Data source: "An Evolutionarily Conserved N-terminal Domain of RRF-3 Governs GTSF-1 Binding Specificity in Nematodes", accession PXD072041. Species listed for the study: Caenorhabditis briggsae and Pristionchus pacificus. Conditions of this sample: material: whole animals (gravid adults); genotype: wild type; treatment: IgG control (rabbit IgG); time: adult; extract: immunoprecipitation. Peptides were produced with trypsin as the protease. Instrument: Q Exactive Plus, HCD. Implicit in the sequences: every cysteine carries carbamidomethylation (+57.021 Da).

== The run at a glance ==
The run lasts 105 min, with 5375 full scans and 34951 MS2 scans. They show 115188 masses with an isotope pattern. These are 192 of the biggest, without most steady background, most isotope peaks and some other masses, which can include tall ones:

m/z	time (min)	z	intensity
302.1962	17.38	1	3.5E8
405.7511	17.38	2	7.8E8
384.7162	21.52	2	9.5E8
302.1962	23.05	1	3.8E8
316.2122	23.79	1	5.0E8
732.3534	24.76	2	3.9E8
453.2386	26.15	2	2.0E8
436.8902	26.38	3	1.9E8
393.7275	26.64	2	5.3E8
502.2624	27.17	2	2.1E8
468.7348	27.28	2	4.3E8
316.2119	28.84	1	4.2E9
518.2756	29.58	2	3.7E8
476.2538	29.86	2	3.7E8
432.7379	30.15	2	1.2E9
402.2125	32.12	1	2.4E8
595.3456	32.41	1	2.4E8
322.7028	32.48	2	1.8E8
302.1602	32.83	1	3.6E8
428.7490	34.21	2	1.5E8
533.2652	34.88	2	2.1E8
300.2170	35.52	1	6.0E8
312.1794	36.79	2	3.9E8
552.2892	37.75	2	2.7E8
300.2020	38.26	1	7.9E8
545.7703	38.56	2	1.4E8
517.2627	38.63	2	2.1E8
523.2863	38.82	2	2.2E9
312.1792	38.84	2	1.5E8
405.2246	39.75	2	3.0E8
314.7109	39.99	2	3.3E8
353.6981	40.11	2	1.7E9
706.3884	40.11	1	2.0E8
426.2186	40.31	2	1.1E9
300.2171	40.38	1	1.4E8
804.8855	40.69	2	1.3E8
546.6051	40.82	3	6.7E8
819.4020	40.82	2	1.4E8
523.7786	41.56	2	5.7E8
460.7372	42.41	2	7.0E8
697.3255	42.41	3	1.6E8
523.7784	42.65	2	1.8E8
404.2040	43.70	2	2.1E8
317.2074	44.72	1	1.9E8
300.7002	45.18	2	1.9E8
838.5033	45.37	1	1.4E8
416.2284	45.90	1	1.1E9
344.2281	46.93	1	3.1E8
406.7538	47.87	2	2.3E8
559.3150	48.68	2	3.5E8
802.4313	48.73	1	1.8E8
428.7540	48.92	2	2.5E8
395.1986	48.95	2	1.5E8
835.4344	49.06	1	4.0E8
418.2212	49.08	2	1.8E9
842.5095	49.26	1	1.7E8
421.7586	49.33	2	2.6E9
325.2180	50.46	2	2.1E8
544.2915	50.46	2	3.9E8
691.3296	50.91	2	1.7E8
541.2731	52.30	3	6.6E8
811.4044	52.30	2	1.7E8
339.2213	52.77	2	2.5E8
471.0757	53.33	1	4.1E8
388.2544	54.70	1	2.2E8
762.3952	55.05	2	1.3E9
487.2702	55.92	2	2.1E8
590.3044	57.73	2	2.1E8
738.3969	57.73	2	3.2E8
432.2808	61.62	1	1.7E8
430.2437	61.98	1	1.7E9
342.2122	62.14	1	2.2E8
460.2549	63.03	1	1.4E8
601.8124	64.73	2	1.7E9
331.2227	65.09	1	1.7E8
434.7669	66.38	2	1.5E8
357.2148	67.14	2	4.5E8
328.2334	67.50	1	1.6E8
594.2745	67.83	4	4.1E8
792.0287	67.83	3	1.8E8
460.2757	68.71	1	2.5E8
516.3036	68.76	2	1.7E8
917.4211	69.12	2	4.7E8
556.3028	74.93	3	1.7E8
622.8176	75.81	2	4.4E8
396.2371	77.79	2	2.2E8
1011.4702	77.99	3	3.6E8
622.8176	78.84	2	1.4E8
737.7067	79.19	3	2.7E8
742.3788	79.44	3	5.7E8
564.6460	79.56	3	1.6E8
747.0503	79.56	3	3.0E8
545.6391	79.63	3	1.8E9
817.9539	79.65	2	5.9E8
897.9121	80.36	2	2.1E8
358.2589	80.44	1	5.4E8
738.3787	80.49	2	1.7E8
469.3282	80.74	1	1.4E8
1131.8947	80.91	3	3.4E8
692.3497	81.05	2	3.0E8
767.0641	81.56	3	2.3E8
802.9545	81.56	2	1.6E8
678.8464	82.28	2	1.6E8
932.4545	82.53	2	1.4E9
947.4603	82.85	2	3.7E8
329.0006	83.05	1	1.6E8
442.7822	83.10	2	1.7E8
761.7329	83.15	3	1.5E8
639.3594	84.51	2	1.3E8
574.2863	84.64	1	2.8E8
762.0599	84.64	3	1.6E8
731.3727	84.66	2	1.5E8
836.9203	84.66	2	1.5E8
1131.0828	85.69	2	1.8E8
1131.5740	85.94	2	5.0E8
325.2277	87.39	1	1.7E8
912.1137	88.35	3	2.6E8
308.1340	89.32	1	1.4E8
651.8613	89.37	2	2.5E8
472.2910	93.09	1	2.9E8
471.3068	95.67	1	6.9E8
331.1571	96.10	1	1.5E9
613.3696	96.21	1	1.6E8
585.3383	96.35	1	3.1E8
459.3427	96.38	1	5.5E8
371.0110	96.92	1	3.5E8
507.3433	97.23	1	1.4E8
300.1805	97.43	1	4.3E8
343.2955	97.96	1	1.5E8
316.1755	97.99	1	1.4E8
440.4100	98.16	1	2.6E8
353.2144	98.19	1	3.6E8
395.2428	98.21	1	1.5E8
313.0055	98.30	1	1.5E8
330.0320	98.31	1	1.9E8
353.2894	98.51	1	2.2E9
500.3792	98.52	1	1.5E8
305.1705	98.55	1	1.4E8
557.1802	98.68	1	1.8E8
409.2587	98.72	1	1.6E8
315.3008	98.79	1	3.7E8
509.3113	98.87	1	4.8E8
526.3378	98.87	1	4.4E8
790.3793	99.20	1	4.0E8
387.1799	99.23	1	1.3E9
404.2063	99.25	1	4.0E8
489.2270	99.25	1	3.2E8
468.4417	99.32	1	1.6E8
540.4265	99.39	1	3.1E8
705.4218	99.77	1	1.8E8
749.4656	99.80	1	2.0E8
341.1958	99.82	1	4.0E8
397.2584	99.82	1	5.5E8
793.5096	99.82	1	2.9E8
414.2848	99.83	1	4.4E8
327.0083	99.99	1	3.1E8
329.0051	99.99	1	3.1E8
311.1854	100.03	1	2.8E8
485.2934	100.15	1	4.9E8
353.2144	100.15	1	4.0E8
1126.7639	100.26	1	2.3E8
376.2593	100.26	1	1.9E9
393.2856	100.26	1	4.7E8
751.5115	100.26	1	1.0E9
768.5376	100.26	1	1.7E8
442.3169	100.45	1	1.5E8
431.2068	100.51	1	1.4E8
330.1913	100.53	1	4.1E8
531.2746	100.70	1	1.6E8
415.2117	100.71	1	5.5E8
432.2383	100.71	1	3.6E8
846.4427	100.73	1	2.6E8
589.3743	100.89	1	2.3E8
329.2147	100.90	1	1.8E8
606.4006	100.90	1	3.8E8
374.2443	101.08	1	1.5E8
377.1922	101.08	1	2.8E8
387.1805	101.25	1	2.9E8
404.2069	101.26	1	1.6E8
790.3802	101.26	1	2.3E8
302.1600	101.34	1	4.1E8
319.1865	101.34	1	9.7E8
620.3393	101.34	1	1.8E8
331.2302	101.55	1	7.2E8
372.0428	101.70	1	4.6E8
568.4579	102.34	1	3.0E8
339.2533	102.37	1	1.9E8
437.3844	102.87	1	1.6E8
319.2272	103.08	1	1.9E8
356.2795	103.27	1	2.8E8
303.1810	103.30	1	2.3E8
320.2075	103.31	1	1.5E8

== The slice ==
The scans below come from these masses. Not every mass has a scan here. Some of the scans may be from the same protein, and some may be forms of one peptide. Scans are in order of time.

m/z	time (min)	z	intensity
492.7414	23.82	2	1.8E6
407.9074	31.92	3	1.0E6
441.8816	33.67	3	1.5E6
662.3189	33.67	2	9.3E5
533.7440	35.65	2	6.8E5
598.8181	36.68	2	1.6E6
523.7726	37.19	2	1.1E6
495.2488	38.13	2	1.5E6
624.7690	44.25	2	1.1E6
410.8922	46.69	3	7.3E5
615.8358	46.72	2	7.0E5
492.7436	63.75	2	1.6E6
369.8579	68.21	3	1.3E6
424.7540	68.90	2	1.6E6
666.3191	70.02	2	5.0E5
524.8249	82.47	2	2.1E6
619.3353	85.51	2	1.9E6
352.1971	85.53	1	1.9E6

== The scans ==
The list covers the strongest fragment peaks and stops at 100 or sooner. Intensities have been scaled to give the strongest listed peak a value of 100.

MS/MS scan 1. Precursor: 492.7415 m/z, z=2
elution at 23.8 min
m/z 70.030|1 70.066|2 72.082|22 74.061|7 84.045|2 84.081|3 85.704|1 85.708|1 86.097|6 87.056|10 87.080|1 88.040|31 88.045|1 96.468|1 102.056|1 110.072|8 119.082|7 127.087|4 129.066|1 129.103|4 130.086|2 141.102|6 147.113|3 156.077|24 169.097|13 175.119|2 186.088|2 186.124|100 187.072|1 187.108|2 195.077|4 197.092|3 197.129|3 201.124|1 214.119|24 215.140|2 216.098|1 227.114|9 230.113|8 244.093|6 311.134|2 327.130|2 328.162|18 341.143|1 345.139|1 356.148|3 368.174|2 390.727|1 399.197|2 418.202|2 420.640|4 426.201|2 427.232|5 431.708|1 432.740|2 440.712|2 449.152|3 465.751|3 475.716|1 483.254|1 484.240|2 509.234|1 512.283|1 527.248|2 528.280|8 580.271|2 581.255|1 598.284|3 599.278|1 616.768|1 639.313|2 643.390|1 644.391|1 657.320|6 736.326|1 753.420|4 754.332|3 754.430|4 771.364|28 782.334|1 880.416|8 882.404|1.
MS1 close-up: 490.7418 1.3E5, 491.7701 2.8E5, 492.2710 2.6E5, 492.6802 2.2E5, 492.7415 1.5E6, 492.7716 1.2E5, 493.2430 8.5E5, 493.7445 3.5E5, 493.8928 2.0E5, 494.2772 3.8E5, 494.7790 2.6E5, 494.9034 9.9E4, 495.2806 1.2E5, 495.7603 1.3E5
Hits:
* NVNETVTAH, 99%
Protein: Eukaryotic translation initiation factor 3 subunit M (WBGene00305054, A0A8R1V516, Pristionchus pacificus)
Annotation: y1 (156.077) | y2 (227.114) | y4 (427.232) | y5 (528.280) | y7 (771.364) | b2 (214.119) | b3 (328.162) | b6 (657.320) | y7-NH3 (754.332) | b2-NH3 (197.092) | b3-NH3 (311.134) | b6-H2O (639.313) | a1 (87.056) | a2 (186.124) | TV internal (201.124) | NE-CO internal (216.098) | NE internal (244.093) | NET-H2O internal (327.130) | NET internal (345.139) | imm(V) (72.082) | imm(T) (74.061) | imm(E-H2O) (84.045) | imm(E) (102.056) | imm(H) (110.072)

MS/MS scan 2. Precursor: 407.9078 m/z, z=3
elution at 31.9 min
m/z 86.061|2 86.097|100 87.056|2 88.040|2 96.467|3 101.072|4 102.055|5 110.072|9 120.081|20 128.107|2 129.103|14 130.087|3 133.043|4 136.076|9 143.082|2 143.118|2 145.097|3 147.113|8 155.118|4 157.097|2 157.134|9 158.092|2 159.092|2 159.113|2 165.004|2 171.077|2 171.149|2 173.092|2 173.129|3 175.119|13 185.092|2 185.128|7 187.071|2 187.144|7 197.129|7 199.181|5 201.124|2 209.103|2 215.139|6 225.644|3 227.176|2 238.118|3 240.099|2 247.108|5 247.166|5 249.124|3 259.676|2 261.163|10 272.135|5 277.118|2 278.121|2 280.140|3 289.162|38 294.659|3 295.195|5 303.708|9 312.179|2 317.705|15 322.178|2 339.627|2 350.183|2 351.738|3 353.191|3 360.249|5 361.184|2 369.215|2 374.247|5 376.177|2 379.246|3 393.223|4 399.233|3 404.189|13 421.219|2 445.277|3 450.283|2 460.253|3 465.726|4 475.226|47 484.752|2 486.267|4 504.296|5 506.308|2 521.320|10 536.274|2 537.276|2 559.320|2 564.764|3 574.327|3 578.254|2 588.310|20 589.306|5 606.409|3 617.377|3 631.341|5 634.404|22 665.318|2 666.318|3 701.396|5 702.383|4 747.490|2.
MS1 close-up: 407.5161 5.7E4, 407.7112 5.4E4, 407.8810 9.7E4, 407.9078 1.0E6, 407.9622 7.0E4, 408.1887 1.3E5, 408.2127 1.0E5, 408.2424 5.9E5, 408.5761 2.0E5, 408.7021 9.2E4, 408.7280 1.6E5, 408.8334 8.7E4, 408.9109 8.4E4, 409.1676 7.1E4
Hits:
* KLHAALIADNR, 99%
Protein: Eukaryotic translation initiation factor 3 subunit M (WBGene00305054, A0A8R1V516, Pristionchus pacificus)
Annotation: y1 (175.119) | y2 (289.162) | y3 (404.189) | y4 (475.226) | y4(2+) (238.118) | y5 (588.310) | y5(2+) (294.659) | y6 (701.396) | b3 (379.246) | b4 (450.283) | b4(2+) (225.644) | b5 (521.320) | b5(2+) (261.163) | b6 (634.404) | b6(2+) (317.705) | b7 (747.490) | b7(2+) (374.247) | y1-NH3 (158.092) | y2-NH3 (272.135) | b5-NH3 (504.296) | b6-NH3 (617.377) | a6 (606.409) | AA internal (143.082) | AL-CO internal (157.134) | AL internal (185.128) | AD internal (187.071) | LI-CO internal (199.181) | HA internal (209.103) | LI internal (227.176) | HAA internal (280.140) | LHAA internal (393.223) | imm(L/I) (86.097) | imm(N) (87.056) | imm(D) (88.040) | imm(H) (110.072)

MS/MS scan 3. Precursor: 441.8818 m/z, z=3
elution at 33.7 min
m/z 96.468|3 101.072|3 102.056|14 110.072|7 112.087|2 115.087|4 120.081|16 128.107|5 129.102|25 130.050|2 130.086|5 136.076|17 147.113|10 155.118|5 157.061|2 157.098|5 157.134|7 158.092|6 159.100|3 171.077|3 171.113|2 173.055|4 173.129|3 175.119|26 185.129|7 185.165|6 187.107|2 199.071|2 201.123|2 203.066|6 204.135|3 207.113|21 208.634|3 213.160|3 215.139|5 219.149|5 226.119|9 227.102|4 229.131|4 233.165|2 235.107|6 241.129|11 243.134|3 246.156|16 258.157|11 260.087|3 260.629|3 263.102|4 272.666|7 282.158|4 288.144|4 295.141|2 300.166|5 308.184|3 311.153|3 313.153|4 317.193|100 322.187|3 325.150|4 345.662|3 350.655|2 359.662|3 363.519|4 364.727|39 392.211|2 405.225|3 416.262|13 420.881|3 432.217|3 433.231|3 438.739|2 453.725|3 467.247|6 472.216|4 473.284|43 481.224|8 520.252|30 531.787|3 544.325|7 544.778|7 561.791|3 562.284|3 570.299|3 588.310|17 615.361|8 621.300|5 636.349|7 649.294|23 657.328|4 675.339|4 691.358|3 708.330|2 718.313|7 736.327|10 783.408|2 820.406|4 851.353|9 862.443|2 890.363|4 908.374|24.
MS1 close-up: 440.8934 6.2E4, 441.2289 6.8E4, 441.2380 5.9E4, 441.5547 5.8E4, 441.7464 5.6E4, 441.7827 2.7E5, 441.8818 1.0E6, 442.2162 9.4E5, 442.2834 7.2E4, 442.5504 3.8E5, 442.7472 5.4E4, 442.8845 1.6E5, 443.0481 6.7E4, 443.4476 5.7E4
Hits:
* TRFDESDGVAAR, 99%
Protein: Tin-44 (WBGene00278345, A0A2A6CCQ9, Pristionchus pacificus)
Annotation: y1 (175.119) | y2 (246.156) | y3 (317.193) | y3(2+) (159.100) | y4 (416.262) | y4(2+) (208.634) | y5 (473.284) | y6 (588.310) | y7 (675.339) | b2 (258.157) | b3 (405.225) | b4 (520.252) | b4(2+) (260.629) | b5 (649.294) | b5(2+) (325.150) | b6 (736.327) | b7 (851.353) | b8 (908.374) | y1-NH3 (158.092) | y2-NH3 (229.131) | y3-NH3 (300.166) | y6-H2O (570.299) | y7-H2O (657.328) | b2-NH3 (241.129) | b6-H2O (718.313) | b6-H2O(2+) (359.662) | b8-H2O (890.363) | a5 (621.300) | a6 (708.330) | GV-CO internal (129.102) | GV internal (157.098) | VA internal (171.113) | DG internal (173.055) | SD internal (203.066) | FD-CO internal (235.107) | SDG internal (260.087) | FD internal (263.102) | imm(E) (102.056) | imm(R-NH3) (112.087) | imm(F) (120.081)

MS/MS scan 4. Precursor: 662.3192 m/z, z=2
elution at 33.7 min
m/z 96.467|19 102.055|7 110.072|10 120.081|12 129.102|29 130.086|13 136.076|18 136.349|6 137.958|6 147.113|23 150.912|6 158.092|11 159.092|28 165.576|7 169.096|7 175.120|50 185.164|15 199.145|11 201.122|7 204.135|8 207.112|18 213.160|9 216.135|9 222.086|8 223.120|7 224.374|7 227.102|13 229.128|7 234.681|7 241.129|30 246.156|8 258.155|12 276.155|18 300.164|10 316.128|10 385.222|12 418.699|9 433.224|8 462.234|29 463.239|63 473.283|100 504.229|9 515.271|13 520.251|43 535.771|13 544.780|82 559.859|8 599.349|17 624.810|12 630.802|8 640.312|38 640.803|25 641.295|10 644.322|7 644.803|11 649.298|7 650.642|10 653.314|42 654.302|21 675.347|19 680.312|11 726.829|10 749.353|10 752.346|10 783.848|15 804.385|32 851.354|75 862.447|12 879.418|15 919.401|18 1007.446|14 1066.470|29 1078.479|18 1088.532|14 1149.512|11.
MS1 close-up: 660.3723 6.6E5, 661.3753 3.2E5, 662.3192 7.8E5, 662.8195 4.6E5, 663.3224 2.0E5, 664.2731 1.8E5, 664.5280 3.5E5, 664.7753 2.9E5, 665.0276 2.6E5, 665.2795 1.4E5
The same neutral mass as scan 3, at another charge and at about the same time. Shared peaks include that scan's b2, b4, b5, b7, y1, y2, y5 and y7.
Hits:
* TRFDESDGVAAR, 99%
Protein: Tin-44 (WBGene00278345, A0A2A6CCQ9, Pristionchus pacificus)
Annotation: y1 (175.120) | y2 (246.156) | y5 (473.283) | y7 (675.347) | y8 (804.385) | y9 (919.401) | y10 (1066.470) | b2 (258.155) | b4 (520.251) | b5 (649.298) | b7 (851.354) | b9 (1007.446) | b9(2+) (504.229) | b10 (1078.479) | b11 (1149.512) | y1-NH3 (158.092) | y2-NH3 (229.128) | y3-NH3 (300.164) | b2-NH3 (241.129) | precursor-H2O(2+) (653.314) | imm(E) (102.055) | imm(F) (120.081)

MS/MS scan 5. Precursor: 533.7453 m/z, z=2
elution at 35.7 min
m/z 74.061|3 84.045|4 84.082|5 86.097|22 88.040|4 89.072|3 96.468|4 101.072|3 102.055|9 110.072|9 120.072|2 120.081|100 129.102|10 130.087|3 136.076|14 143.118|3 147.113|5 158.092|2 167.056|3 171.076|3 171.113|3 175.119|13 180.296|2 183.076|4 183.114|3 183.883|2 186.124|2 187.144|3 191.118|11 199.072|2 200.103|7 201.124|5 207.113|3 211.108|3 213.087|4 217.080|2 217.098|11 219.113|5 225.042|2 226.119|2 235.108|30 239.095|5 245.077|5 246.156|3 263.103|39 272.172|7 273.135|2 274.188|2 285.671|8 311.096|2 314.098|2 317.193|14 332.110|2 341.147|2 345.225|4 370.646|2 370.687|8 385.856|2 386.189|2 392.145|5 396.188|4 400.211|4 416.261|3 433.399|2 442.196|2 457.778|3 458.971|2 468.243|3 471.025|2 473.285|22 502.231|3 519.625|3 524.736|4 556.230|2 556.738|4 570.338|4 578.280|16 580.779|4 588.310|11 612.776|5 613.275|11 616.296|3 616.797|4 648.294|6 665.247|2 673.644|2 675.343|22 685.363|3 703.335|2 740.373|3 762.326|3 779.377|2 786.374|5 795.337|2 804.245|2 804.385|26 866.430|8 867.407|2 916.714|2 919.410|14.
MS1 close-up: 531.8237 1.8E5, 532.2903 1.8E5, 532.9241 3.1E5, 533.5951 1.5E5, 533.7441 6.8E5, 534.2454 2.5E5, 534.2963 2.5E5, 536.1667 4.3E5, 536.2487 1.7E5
Against scan 3, this peptide measures about 257.15 Da lighter. Shared peaks include that scan's y1, y2, y3, y4, y5, y6 and y7. Shifted by that mass: that scan's b4 to 263.103 (b2 here), b5 to 392.145 (b3 here).
Hits:
* FDESDGVAAR, 99%
Protein: Tin-44 (WBGene00278345, A0A2A6CCQ9, Pristionchus pacificus)
Annotation: y1 (175.119) | y2 (246.156) | y3 (317.193) | y4 (416.261) | y5 (473.285) | y6 (588.310) | y7 (675.343) | y8 (804.385) | y9 (919.410) | b2 (263.103) | b3 (392.145) | y1-NH3 (158.092) | y8-H2O (786.374) | a2 (235.108) | precursor-H2O(2+) (524.736) | VA-CO internal (143.118) | VA internal (171.113) | ES-H2O internal (199.072) | ES internal (217.080) | DE internal (245.077) | DES-H2O internal (314.098) | DES internal (332.110) | imm(E-H2O) (84.045) | imm(D) (88.040) | imm(E) (102.055) | imm(F) (120.081)

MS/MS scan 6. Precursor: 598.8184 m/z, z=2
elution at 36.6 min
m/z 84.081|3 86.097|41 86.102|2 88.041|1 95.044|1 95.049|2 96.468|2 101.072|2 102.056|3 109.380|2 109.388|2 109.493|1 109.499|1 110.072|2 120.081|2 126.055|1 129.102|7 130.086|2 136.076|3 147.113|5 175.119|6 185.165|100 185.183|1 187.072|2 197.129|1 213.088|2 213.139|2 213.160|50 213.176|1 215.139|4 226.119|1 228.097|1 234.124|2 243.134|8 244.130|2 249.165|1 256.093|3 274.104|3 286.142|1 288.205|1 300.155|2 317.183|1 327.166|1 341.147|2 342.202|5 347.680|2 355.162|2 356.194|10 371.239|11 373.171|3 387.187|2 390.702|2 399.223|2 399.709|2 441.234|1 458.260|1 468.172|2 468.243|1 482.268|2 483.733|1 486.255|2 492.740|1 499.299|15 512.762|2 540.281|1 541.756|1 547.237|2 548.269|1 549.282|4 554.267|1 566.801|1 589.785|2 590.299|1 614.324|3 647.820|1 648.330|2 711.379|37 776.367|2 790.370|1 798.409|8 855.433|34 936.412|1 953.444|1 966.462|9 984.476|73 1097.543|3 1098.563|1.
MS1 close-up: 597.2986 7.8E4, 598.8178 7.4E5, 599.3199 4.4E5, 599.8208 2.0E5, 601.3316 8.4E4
Hits:
* VIEGSPDQPVR, 99%
Protein: Tin-44 (WBGene00278345, A0A2A6CCQ9, Pristionchus pacificus)
Annotation: y1 (175.119) | y3 (371.239) | y4 (499.299) | y5 (614.324) | y6 (711.379) | y6(2+) (356.194) | y7 (798.409) | y7(2+) (399.709) | y8 (855.433) | y9 (984.476) | y9(2+) (492.740) | y10(2+) (549.282) | b2 (213.160) | b3 (342.202) | b4 (399.223) | b5 (486.255) | y4-NH3 (482.268) | y6-NH3(2+) (347.680) | y7-H2O(2+) (390.702) | y9-H2O (966.462) | y9-H2O(2+) (483.733) | y10-H2O(2+) (540.281) | b5-H2O (468.243) | a2 (185.165) | a5 (458.260) | precursor-NH3(2+) (590.299) | EG internal (187.072) | PV internal (197.129) | PD internal (213.088) | IE-CO internal (215.139) | QP internal (226.119) | IE internal (243.134) | EGS-H2O internal (256.093) | EGS internal (274.104) | IEG internal (300.155) | PDQ internal (341.147) | IEGS internal (387.187) | imm(L/I) (86.097) | imm(Q) (101.072) | imm(E) (102.056)

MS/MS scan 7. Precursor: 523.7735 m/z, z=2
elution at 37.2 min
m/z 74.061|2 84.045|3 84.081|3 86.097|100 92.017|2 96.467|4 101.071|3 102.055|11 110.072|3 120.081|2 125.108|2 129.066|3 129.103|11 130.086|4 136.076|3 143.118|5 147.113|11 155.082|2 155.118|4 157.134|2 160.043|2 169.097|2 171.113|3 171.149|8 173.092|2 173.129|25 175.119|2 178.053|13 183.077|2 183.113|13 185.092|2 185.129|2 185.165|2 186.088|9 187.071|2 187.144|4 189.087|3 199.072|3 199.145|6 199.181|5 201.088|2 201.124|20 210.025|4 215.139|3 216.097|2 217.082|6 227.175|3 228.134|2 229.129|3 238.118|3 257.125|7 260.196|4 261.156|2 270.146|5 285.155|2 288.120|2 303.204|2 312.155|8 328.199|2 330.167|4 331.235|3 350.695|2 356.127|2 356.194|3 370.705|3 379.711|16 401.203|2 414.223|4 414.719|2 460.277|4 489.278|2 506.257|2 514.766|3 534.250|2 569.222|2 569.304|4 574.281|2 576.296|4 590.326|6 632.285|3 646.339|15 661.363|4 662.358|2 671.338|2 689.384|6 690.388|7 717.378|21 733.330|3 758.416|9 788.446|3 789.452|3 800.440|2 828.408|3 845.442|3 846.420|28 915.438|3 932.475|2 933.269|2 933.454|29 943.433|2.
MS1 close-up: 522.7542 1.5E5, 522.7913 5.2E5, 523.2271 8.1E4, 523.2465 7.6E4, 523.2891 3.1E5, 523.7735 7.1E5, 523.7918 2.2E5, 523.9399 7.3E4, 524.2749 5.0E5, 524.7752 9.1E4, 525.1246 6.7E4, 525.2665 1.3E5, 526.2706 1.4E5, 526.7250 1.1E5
Hits:
* LSEAGEEALK, 99%
Protein: Tin-44 (WBGene00278345, A0A2A6CCQ9, Pristionchus pacificus)
Annotation: y1 (147.113) | y2 (260.196) | y3 (331.235) | y4 (460.277) | y6 (646.339) | y7 (717.378) | y8 (846.420) | y9 (933.454) | b2 (201.124) | b3 (330.167) | b4 (401.203) | y1-H2O (129.103) | y1-NH3 (130.086) | y8-H2O (828.408) | y9-H2O (915.438) | b2-H2O (183.113) | b3-H2O (312.155) | a2 (173.129) | precursor-H2O(2+) (514.766) | AG-CO internal (101.071) | AG internal (129.066) | AL-CO internal (157.134) | EA-CO internal (173.092) | EA-H2O internal (183.077) | AL internal (185.129) | GE internal (187.071) | SE-CO internal (189.087) | SE-H2O internal (199.072) | EA internal (201.088) | SE internal (217.082) | SEA internal (288.120) | imm(E-H2O) (84.045) | imm(K-NH3) (84.081) | imm(L/I) (86.097) | imm(E) (102.055)

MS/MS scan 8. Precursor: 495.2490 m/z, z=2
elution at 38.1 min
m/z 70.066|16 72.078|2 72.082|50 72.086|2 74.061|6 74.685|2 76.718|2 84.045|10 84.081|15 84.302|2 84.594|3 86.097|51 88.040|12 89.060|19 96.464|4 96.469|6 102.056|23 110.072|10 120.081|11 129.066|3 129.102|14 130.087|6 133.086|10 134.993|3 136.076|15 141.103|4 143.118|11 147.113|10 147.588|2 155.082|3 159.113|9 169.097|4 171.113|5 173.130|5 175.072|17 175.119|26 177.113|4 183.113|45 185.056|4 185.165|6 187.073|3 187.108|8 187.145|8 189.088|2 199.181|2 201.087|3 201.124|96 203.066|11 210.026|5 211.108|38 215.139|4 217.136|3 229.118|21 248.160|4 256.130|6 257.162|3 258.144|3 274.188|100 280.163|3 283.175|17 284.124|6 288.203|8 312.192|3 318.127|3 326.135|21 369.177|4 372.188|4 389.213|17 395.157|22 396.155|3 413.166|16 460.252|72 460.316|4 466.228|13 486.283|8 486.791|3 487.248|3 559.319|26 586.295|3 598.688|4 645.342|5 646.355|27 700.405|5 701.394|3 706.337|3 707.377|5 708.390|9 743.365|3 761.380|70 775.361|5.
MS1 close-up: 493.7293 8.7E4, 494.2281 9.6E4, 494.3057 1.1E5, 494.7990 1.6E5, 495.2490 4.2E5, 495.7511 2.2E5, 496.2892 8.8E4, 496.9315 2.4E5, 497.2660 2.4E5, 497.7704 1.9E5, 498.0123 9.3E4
Hits:
* EVDSVADVR, 99%
Protein: Tin-44 (WBGene00278345, A0A2A6CCQ9, Pristionchus pacificus)
Annotation: y1 (175.119) | y2 (274.188) | y3 (389.213) | y4 (460.252) | y5 (559.319) | y5(2+) (280.163) | y6 (646.355) | y7 (761.380) | b2 (229.118) | y2-NH3 (257.162) | y3-NH3 (372.188) | y7-H2O (743.365) | b2-H2O (211.108) | b3-H2O (326.135) | b4-H2O (413.166) | a1 (102.056) | a2 (201.124) | VA-CO internal (143.118) | SV-CO internal (159.113) | SV-H2O internal (169.097) | VA internal (171.113) | DS-CO internal (175.072) | DS-H2O internal (185.056) | AD internal (187.073) | SV internal (187.108) | DS internal (203.066) | SVA internal (258.144) | imm(V) (72.082) | imm(E-H2O) (84.045) | imm(D) (88.040)

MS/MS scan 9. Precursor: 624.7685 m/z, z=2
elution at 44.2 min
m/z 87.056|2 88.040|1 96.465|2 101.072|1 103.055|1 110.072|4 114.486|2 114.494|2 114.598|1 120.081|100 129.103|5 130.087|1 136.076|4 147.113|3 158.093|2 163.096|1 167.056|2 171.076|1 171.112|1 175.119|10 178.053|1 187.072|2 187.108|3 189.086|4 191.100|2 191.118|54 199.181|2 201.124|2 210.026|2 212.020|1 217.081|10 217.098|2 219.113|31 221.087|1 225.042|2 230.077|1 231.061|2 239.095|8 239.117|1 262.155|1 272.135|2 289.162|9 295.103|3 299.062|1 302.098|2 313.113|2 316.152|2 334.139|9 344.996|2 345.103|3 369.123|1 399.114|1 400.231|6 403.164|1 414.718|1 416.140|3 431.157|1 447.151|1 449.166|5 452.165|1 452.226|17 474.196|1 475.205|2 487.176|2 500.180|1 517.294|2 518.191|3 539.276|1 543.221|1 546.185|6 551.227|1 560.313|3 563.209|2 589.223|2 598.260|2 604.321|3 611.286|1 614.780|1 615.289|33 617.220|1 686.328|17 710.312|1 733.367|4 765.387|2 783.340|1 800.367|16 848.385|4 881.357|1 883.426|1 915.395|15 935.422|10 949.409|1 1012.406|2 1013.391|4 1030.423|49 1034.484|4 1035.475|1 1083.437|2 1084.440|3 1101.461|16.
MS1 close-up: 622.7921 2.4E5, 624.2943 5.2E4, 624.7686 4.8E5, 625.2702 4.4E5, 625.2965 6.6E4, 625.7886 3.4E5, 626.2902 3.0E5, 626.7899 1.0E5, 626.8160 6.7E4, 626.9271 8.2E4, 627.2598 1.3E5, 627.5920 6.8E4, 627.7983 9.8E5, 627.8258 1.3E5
Hits:
* FADDNAYYNR, 99%
Protein: Tin-44 (WBGene00278345, A0A2A6CCQ9, Pristionchus pacificus)
Annotation: y1 (175.119) | y2 (289.162) | y3 (452.226) | y4 (615.289) | y5 (686.328) | y6 (800.367) | y7 (915.395) | y8 (1030.423) | y9 (1101.461) | b2 (219.113) | b3 (334.139) | b4 (449.166) | b5 (563.209) | y1-NH3 (158.093) | y2-NH3 (272.135) | y4-NH3 (598.260) | y6-NH3 (783.340) | y8-H2O (1012.406) | y8-NH3 (1013.391) | y9-NH3 (1084.440) | b4-H2O (431.157) | b5-NH3 (546.185) | b6-NH3 (617.220) | a2 (191.118) | AD internal (187.072) | DN internal (230.077) | DD internal (231.061) | ADD internal (302.098) | DDN internal (345.103) | ADDN internal (416.140) | imm(N) (87.056) | imm(D) (88.040) | imm(F) (120.081) | imm(Y) (136.076)

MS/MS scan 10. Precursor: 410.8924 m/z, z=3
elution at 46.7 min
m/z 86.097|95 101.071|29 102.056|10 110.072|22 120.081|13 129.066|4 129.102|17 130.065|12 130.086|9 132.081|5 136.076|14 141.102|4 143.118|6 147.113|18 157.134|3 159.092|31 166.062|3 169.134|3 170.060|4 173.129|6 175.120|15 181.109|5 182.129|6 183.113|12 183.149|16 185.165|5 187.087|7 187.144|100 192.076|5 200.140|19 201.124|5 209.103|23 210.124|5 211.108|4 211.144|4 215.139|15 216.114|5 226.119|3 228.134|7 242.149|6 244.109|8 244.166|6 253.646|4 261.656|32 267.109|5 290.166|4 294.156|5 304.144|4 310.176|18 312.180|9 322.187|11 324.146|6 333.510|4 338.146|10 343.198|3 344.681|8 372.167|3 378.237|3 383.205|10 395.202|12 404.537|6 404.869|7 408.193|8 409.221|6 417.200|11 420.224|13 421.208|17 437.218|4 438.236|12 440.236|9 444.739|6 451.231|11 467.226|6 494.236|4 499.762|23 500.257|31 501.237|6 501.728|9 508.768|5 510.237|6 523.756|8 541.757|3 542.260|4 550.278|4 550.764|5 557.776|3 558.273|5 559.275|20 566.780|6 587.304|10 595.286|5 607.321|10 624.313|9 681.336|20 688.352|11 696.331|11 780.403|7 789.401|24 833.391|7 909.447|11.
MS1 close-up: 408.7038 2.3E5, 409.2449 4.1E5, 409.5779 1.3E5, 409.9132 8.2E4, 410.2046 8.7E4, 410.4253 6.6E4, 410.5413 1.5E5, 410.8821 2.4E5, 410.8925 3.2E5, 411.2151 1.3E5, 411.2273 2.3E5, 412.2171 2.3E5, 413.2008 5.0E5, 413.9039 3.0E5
Hits:
* TLQVTTFQHR, 99%
Protein: Eukaryotic translation initiation factor 3 subunit M (WBGene00305054, A0A8R1V516, Pristionchus pacificus)
Annotation: y1 (175.120) | y2 (312.180) | y3 (440.236) | y4 (587.304) | y4(2+) (294.156) | y5 (688.352) | y5(2+) (344.681) | y6 (789.401) | y6(2+) (395.202) | y7(2+) (444.739) | y8(2+) (508.768) | b2 (215.139) | b3 (343.198) | y8-H2O(2+) (499.762) | y8-NH3(2+) (500.257) | a2 (187.144) | imm(L/I) (86.097) | imm(Q) (101.071) | imm(H) (110.072) | imm(F) (120.081)
Probably mixed in: LAHEVGWQYK, 3+, precursor 410.88. Ions: y1 (147.113) | y2 (310.176) | b3 (322.187) | y3 (438.236) | b4 (451.231) | b6 (607.321) | y4 (624.313) | y5 (681.336) | y6 (780.403) | y7 (909.447)

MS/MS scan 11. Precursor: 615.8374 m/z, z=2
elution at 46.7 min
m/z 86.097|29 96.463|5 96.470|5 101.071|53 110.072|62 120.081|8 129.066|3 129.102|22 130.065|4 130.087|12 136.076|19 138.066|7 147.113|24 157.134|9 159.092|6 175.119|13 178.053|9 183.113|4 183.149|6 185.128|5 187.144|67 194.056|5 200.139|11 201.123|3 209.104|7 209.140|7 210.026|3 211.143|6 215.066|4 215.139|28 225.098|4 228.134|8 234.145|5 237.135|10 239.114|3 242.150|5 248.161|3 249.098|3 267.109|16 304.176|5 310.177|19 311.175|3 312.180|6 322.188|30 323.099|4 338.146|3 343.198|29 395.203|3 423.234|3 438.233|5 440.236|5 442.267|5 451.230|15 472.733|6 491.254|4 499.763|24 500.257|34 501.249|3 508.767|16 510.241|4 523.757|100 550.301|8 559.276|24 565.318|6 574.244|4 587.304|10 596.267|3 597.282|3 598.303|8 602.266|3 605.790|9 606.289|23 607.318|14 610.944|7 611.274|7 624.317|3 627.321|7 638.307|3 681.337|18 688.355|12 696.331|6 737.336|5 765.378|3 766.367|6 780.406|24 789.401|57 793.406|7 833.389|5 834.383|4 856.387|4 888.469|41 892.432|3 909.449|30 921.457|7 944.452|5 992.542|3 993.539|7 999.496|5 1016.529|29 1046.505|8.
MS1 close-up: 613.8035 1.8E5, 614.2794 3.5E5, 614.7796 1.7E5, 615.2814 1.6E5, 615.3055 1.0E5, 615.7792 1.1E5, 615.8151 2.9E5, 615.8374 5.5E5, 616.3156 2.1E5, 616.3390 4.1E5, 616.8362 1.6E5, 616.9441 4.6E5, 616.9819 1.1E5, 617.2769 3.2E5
The same neutral mass as scan 10, at another charge and at about the same time. Recurring here: that scan's y1, y2, y3, y4, y5, y6, y6(2+) and y8(2+).
Hits:
* TLQVTTFQHR, 90%
Protein: Eukaryotic translation initiation factor 3 subunit M (WBGene00305054, A0A8R1V516, Pristionchus pacificus)
Annotation: y1 (175.119) | y2 (312.180) | y3 (440.236) | y4 (587.304) | y5 (688.355) | y6 (789.401) | y6(2+) (395.203) | y7 (888.469) | y8 (1016.529) | y8(2+) (508.767) | b2 (215.139) | b3 (343.198) | b4 (442.267) | y8-NH3 (999.496) | y8-H2O(2+) (499.763) | y8-NH3(2+) (500.257) | a2 (187.144) | precursor-NH3(2+) (607.318) | imm(L/I) (86.097) | imm(Q) (101.071) | imm(H) (110.072) | imm(F) (120.081)
Probably mixed in: LAHEVGWQYK, 2+, precursor 615.81. Ions: y1 (147.113) | b2 (185.128) | y2 (310.177) | b3 (322.188) | y3 (438.233) | b4 (451.230) | b5 (550.301) | y4 (624.317) | y5 (681.337) | y6 (780.406) | y7 (909.449) | b8 (921.457) | y8 (1046.505)

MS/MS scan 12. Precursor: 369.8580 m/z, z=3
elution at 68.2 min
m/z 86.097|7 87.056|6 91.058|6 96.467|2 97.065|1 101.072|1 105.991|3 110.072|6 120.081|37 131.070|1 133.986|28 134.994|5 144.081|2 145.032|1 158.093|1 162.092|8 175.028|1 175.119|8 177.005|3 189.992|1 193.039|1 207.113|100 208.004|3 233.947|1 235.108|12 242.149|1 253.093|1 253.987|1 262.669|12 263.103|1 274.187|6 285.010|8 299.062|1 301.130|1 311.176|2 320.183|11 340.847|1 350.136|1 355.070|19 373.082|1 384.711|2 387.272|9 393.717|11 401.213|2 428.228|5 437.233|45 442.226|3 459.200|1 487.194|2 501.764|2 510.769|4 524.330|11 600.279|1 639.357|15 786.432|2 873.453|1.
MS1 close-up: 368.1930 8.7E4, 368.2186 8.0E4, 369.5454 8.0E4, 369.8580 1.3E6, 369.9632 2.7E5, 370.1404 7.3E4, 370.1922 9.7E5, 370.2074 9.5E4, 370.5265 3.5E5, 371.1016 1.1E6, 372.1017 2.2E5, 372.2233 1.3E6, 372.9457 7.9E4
Hits:
* SFSFDHIVR, 99%
Protein: Eukaryotic translation initiation factor 3 subunit M (WBGene00305054, A0A8R1V516, Pristionchus pacificus)
Annotation: y1 (175.119) | y2 (274.187) | y3 (387.272) | y4 (524.330) | y4(2+) (262.669) | y5 (639.357) | y5(2+) (320.183) | y6 (786.432) | y6(2+) (393.717) | y7 (873.453) | y7(2+) (437.233) | y8(2+) (510.769) | y8(3+) (340.847) | b2 (235.108) | y1-NH3 (158.093) | y5-H2O(2+) (311.176) | y6-H2O(2+) (384.711) | y7-H2O(2+) (428.228) | y8-H2O(2+) (501.764) | a2 (207.113) | DH internal (253.093) | FD internal (263.103) | SFD internal (350.136) | SFDH internal (487.194) | imm(L/I) (86.097) | imm(H) (110.072) | imm(F) (120.081)

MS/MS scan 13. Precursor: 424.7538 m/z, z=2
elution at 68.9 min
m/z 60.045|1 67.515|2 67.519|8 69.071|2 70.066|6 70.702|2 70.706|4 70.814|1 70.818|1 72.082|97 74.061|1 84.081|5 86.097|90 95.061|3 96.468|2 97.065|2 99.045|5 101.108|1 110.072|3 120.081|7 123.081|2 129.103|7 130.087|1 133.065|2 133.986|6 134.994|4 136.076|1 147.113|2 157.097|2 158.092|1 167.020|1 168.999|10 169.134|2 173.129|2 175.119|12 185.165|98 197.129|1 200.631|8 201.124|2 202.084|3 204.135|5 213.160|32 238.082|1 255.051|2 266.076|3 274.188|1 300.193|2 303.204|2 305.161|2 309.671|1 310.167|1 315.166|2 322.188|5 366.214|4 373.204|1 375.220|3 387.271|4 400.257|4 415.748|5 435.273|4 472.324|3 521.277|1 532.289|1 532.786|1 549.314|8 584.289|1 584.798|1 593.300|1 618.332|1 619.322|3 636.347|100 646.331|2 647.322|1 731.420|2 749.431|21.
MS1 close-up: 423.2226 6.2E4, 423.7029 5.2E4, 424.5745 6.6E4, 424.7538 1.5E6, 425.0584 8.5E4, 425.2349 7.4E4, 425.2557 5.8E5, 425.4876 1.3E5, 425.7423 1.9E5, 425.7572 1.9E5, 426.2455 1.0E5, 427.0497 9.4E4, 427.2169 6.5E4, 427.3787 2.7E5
Hits:
* VLSNLFR, 99%
Protein: Eukaryotic translation initiation factor 3 subunit M (WBGene00305054, A0A8R1V516, Pristionchus pacificus)
Annotation: y1 (175.119) | y2 (322.188) | y3 (435.273) | y4 (549.314) | y5 (636.347) | y6 (749.431) | y6(2+) (375.220) | b2 (213.160) | b3 (300.193) | y1-NH3 (158.092) | y2-NH3 (305.161) | y4-NH3 (532.289) | y5-H2O (618.332) | y5-NH3 (619.322) | y5-H2O(2+) (309.671) | y5-NH3(2+) (310.167) | y6-H2O (731.420) | y6-H2O(2+) (366.214) | a2 (185.165) | precursor-H2O(2+) (415.748) | LS-CO internal (173.129) | LS internal (201.124) | SN internal (202.084) | LSN internal (315.166) | imm(S) (60.045) | imm(V) (72.082) | imm(L/I) (86.097) | imm(F) (120.081)

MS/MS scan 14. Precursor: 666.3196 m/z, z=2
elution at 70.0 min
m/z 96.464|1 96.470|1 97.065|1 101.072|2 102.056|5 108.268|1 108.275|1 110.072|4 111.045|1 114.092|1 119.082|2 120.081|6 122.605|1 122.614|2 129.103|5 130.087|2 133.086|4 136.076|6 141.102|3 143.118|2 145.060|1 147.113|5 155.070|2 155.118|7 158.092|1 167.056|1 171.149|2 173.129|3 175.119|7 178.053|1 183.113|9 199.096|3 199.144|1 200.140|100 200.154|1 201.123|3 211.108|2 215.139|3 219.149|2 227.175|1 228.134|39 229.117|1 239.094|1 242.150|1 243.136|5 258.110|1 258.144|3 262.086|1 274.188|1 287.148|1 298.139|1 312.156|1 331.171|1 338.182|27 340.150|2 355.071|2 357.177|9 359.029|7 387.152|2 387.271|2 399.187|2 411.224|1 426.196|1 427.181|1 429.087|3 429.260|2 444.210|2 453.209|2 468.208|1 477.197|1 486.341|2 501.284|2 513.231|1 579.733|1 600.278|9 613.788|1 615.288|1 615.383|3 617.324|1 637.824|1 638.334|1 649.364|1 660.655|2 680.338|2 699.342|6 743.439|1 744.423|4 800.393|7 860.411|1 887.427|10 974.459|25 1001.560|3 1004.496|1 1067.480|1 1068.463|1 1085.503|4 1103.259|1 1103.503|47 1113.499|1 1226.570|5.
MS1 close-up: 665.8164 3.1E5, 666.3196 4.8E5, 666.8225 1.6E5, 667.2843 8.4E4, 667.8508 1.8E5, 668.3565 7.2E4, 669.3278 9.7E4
Hits: none found

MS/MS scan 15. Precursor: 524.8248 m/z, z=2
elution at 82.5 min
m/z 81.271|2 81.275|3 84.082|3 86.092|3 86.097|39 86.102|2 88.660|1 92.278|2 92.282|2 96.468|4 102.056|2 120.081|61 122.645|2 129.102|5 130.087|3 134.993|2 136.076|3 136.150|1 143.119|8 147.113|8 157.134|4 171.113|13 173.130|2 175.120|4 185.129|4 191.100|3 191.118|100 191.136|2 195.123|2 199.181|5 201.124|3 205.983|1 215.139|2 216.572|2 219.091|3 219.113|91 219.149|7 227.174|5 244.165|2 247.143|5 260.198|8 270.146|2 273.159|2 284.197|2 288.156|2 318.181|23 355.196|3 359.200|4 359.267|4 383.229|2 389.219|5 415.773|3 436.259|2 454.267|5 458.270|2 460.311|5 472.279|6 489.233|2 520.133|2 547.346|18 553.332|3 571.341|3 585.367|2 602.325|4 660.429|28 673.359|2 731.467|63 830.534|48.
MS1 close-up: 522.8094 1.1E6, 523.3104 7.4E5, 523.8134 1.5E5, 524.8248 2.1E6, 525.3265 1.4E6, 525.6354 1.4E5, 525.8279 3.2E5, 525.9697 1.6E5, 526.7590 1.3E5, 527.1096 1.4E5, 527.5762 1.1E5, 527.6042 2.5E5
Hits:
* AFVALSTVLK, 99%
Protein: Tin-44 (WBGene00278345, A0A2A6CCQ9, Pristionchus pacificus)
Annotation: y1 (147.113) | y2 (260.198) | y3 (359.267) | y4 (460.311) | y5 (547.346) | y6 (660.429) | y7 (731.467) | y8 (830.534) | y8(2+) (415.773) | b2 (219.113) | b3 (318.181) | b4 (389.219) | y1-H2O (129.102) | y1-NH3 (130.087) | a2 (191.118) | VA-CO internal (143.119) | AL-CO internal (157.134) | VA internal (171.113) | LS-CO internal (173.130) | AL internal (185.129) | LS internal (201.124) | FV-CO internal (219.149) | FV internal (247.143) | STV-H2O internal (270.146) | VAL internal (284.197) | STV internal (288.156) | imm(K-NH3) (84.082) | imm(L/I) (86.097) | imm(F) (120.081)

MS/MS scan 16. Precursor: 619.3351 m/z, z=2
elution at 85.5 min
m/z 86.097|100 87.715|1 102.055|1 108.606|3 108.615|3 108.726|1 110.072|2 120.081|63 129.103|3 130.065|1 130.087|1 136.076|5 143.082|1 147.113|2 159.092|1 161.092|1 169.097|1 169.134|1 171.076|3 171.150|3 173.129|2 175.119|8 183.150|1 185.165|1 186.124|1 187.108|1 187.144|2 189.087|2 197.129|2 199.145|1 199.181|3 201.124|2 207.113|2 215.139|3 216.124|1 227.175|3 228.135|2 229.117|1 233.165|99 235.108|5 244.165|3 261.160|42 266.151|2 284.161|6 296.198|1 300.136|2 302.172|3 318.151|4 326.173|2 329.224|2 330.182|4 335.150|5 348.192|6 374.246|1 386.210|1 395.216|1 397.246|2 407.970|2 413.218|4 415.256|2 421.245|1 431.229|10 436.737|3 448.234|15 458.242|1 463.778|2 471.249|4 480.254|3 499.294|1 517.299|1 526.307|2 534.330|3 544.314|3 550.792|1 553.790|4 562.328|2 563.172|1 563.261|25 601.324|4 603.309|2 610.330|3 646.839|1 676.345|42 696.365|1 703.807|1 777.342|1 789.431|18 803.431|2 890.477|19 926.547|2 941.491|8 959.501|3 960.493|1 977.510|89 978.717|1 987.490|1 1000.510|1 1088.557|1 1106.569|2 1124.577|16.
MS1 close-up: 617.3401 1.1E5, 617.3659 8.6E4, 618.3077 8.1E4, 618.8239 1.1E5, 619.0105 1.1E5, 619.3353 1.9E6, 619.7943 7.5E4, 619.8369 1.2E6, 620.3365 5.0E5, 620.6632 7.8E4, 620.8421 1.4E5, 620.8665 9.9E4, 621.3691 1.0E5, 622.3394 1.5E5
Hits:
* IFSTLLDLCR, 99%
Protein: Eukaryotic translation initiation factor 3 subunit M (WBGene00305054, A0A8R1V516, Pristionchus pacificus)
Annotation: y1 (175.119) | y2 (335.150) | y3 (448.234) | y4 (563.261) | y5 (676.345) | y6 (789.431) | y6(2+) (395.216) | y7 (890.477) | y8 (977.510) | y9 (1124.577) | b2 (261.160) | b3 (348.192) | b5 (562.328) | y6-H2O(2+) (386.210) | y7-H2O(2+) (436.737) | y8-H2O (959.501) | y8-H2O(2+) (480.254) | y9-H2O (1106.569) | y9-H2O(2+) (553.790) | b3-H2O (330.182) | b4-H2O (431.229) | b5-H2O (544.314) | a2 (233.165) | a5 (534.330) | precursor-H2O(2+) (610.330) | ST-CO internal (161.092) | ST-H2O internal (171.076) | TL-CO internal (187.144) | ST internal (189.087) | TL-H2O internal (197.129) | LL-CO internal (199.181) | LD-CO internal (201.124) | FS-CO internal (207.113) | TL internal (215.139) | LL internal (227.175) | LD internal (229.117) | FS internal (235.108) | STL-H2O internal (284.161) | STL internal (302.172) | STLL internal (415.256) | imm(L/I) (86.097) | imm(F) (120.081)

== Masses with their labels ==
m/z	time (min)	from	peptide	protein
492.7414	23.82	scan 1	NVNETVTAH	Eukaryotic translation initiation factor 3 subunit M (A0A8R1V516)
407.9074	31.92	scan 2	KLHAALIADNR	Eukaryotic translation initiation factor 3 subunit M (A0A8R1V516)
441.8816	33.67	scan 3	TRFDESDGVAAR	Tin-44 (A0A2A6CCQ9)
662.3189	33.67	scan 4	TRFDESDGVAAR	Tin-44 (A0A2A6CCQ9)
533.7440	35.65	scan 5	FDESDGVAAR	Tin-44 (A0A2A6CCQ9)
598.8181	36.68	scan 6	VIEGSPDQPVR	Tin-44 (A0A2A6CCQ9)
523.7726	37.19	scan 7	LSEAGEEALK	Tin-44 (A0A2A6CCQ9)
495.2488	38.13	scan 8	EVDSVADVR	Tin-44 (A0A2A6CCQ9)
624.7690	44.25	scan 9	FADDNAYYNR	Tin-44 (A0A2A6CCQ9)
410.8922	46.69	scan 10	TLQVTTFQHR	Eukaryotic translation initiation factor 3 subunit M (A0A8R1V516)
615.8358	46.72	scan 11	TLQVTTFQHR	Eukaryotic translation initiation factor 3 subunit M (A0A8R1V516)
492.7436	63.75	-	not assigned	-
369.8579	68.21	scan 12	SFSFDHIVR	Eukaryotic translation initiation factor 3 subunit M (A0A8R1V516)
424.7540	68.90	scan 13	VLSNLFR	Eukaryotic translation initiation factor 3 subunit M (A0A8R1V516)
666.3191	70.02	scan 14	not assigned	-
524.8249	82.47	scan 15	AFVALSTVLK	Tin-44 (A0A2A6CCQ9)
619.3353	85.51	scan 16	IFSTLLDLCR	Eukaryotic translation initiation factor 3 subunit M (A0A8R1V516)
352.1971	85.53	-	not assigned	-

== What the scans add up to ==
- Scans 1, 2, 10, 11, 12, 13 and 16: 6 peptides of Eukaryotic translation initiation factor 3 subunit M (WBGene00305054, A0A8R1V516, Pristionchus pacificus). These scans cover residues 111-117, 129-138, 173-183, 223-231, 341-350 and 380-388 of its 388 residues.
- Scans 3, 4, 5, 6, 7, 8, 9 and 15: 7 peptides of Tin-44 (WBGene00278345, A0A2A6CCQ9, Pristionchus pacificus). These scans cover residues 447-456, 491-499, 537-546, 552-563, 633-642 and 695-705 of its 739 residues.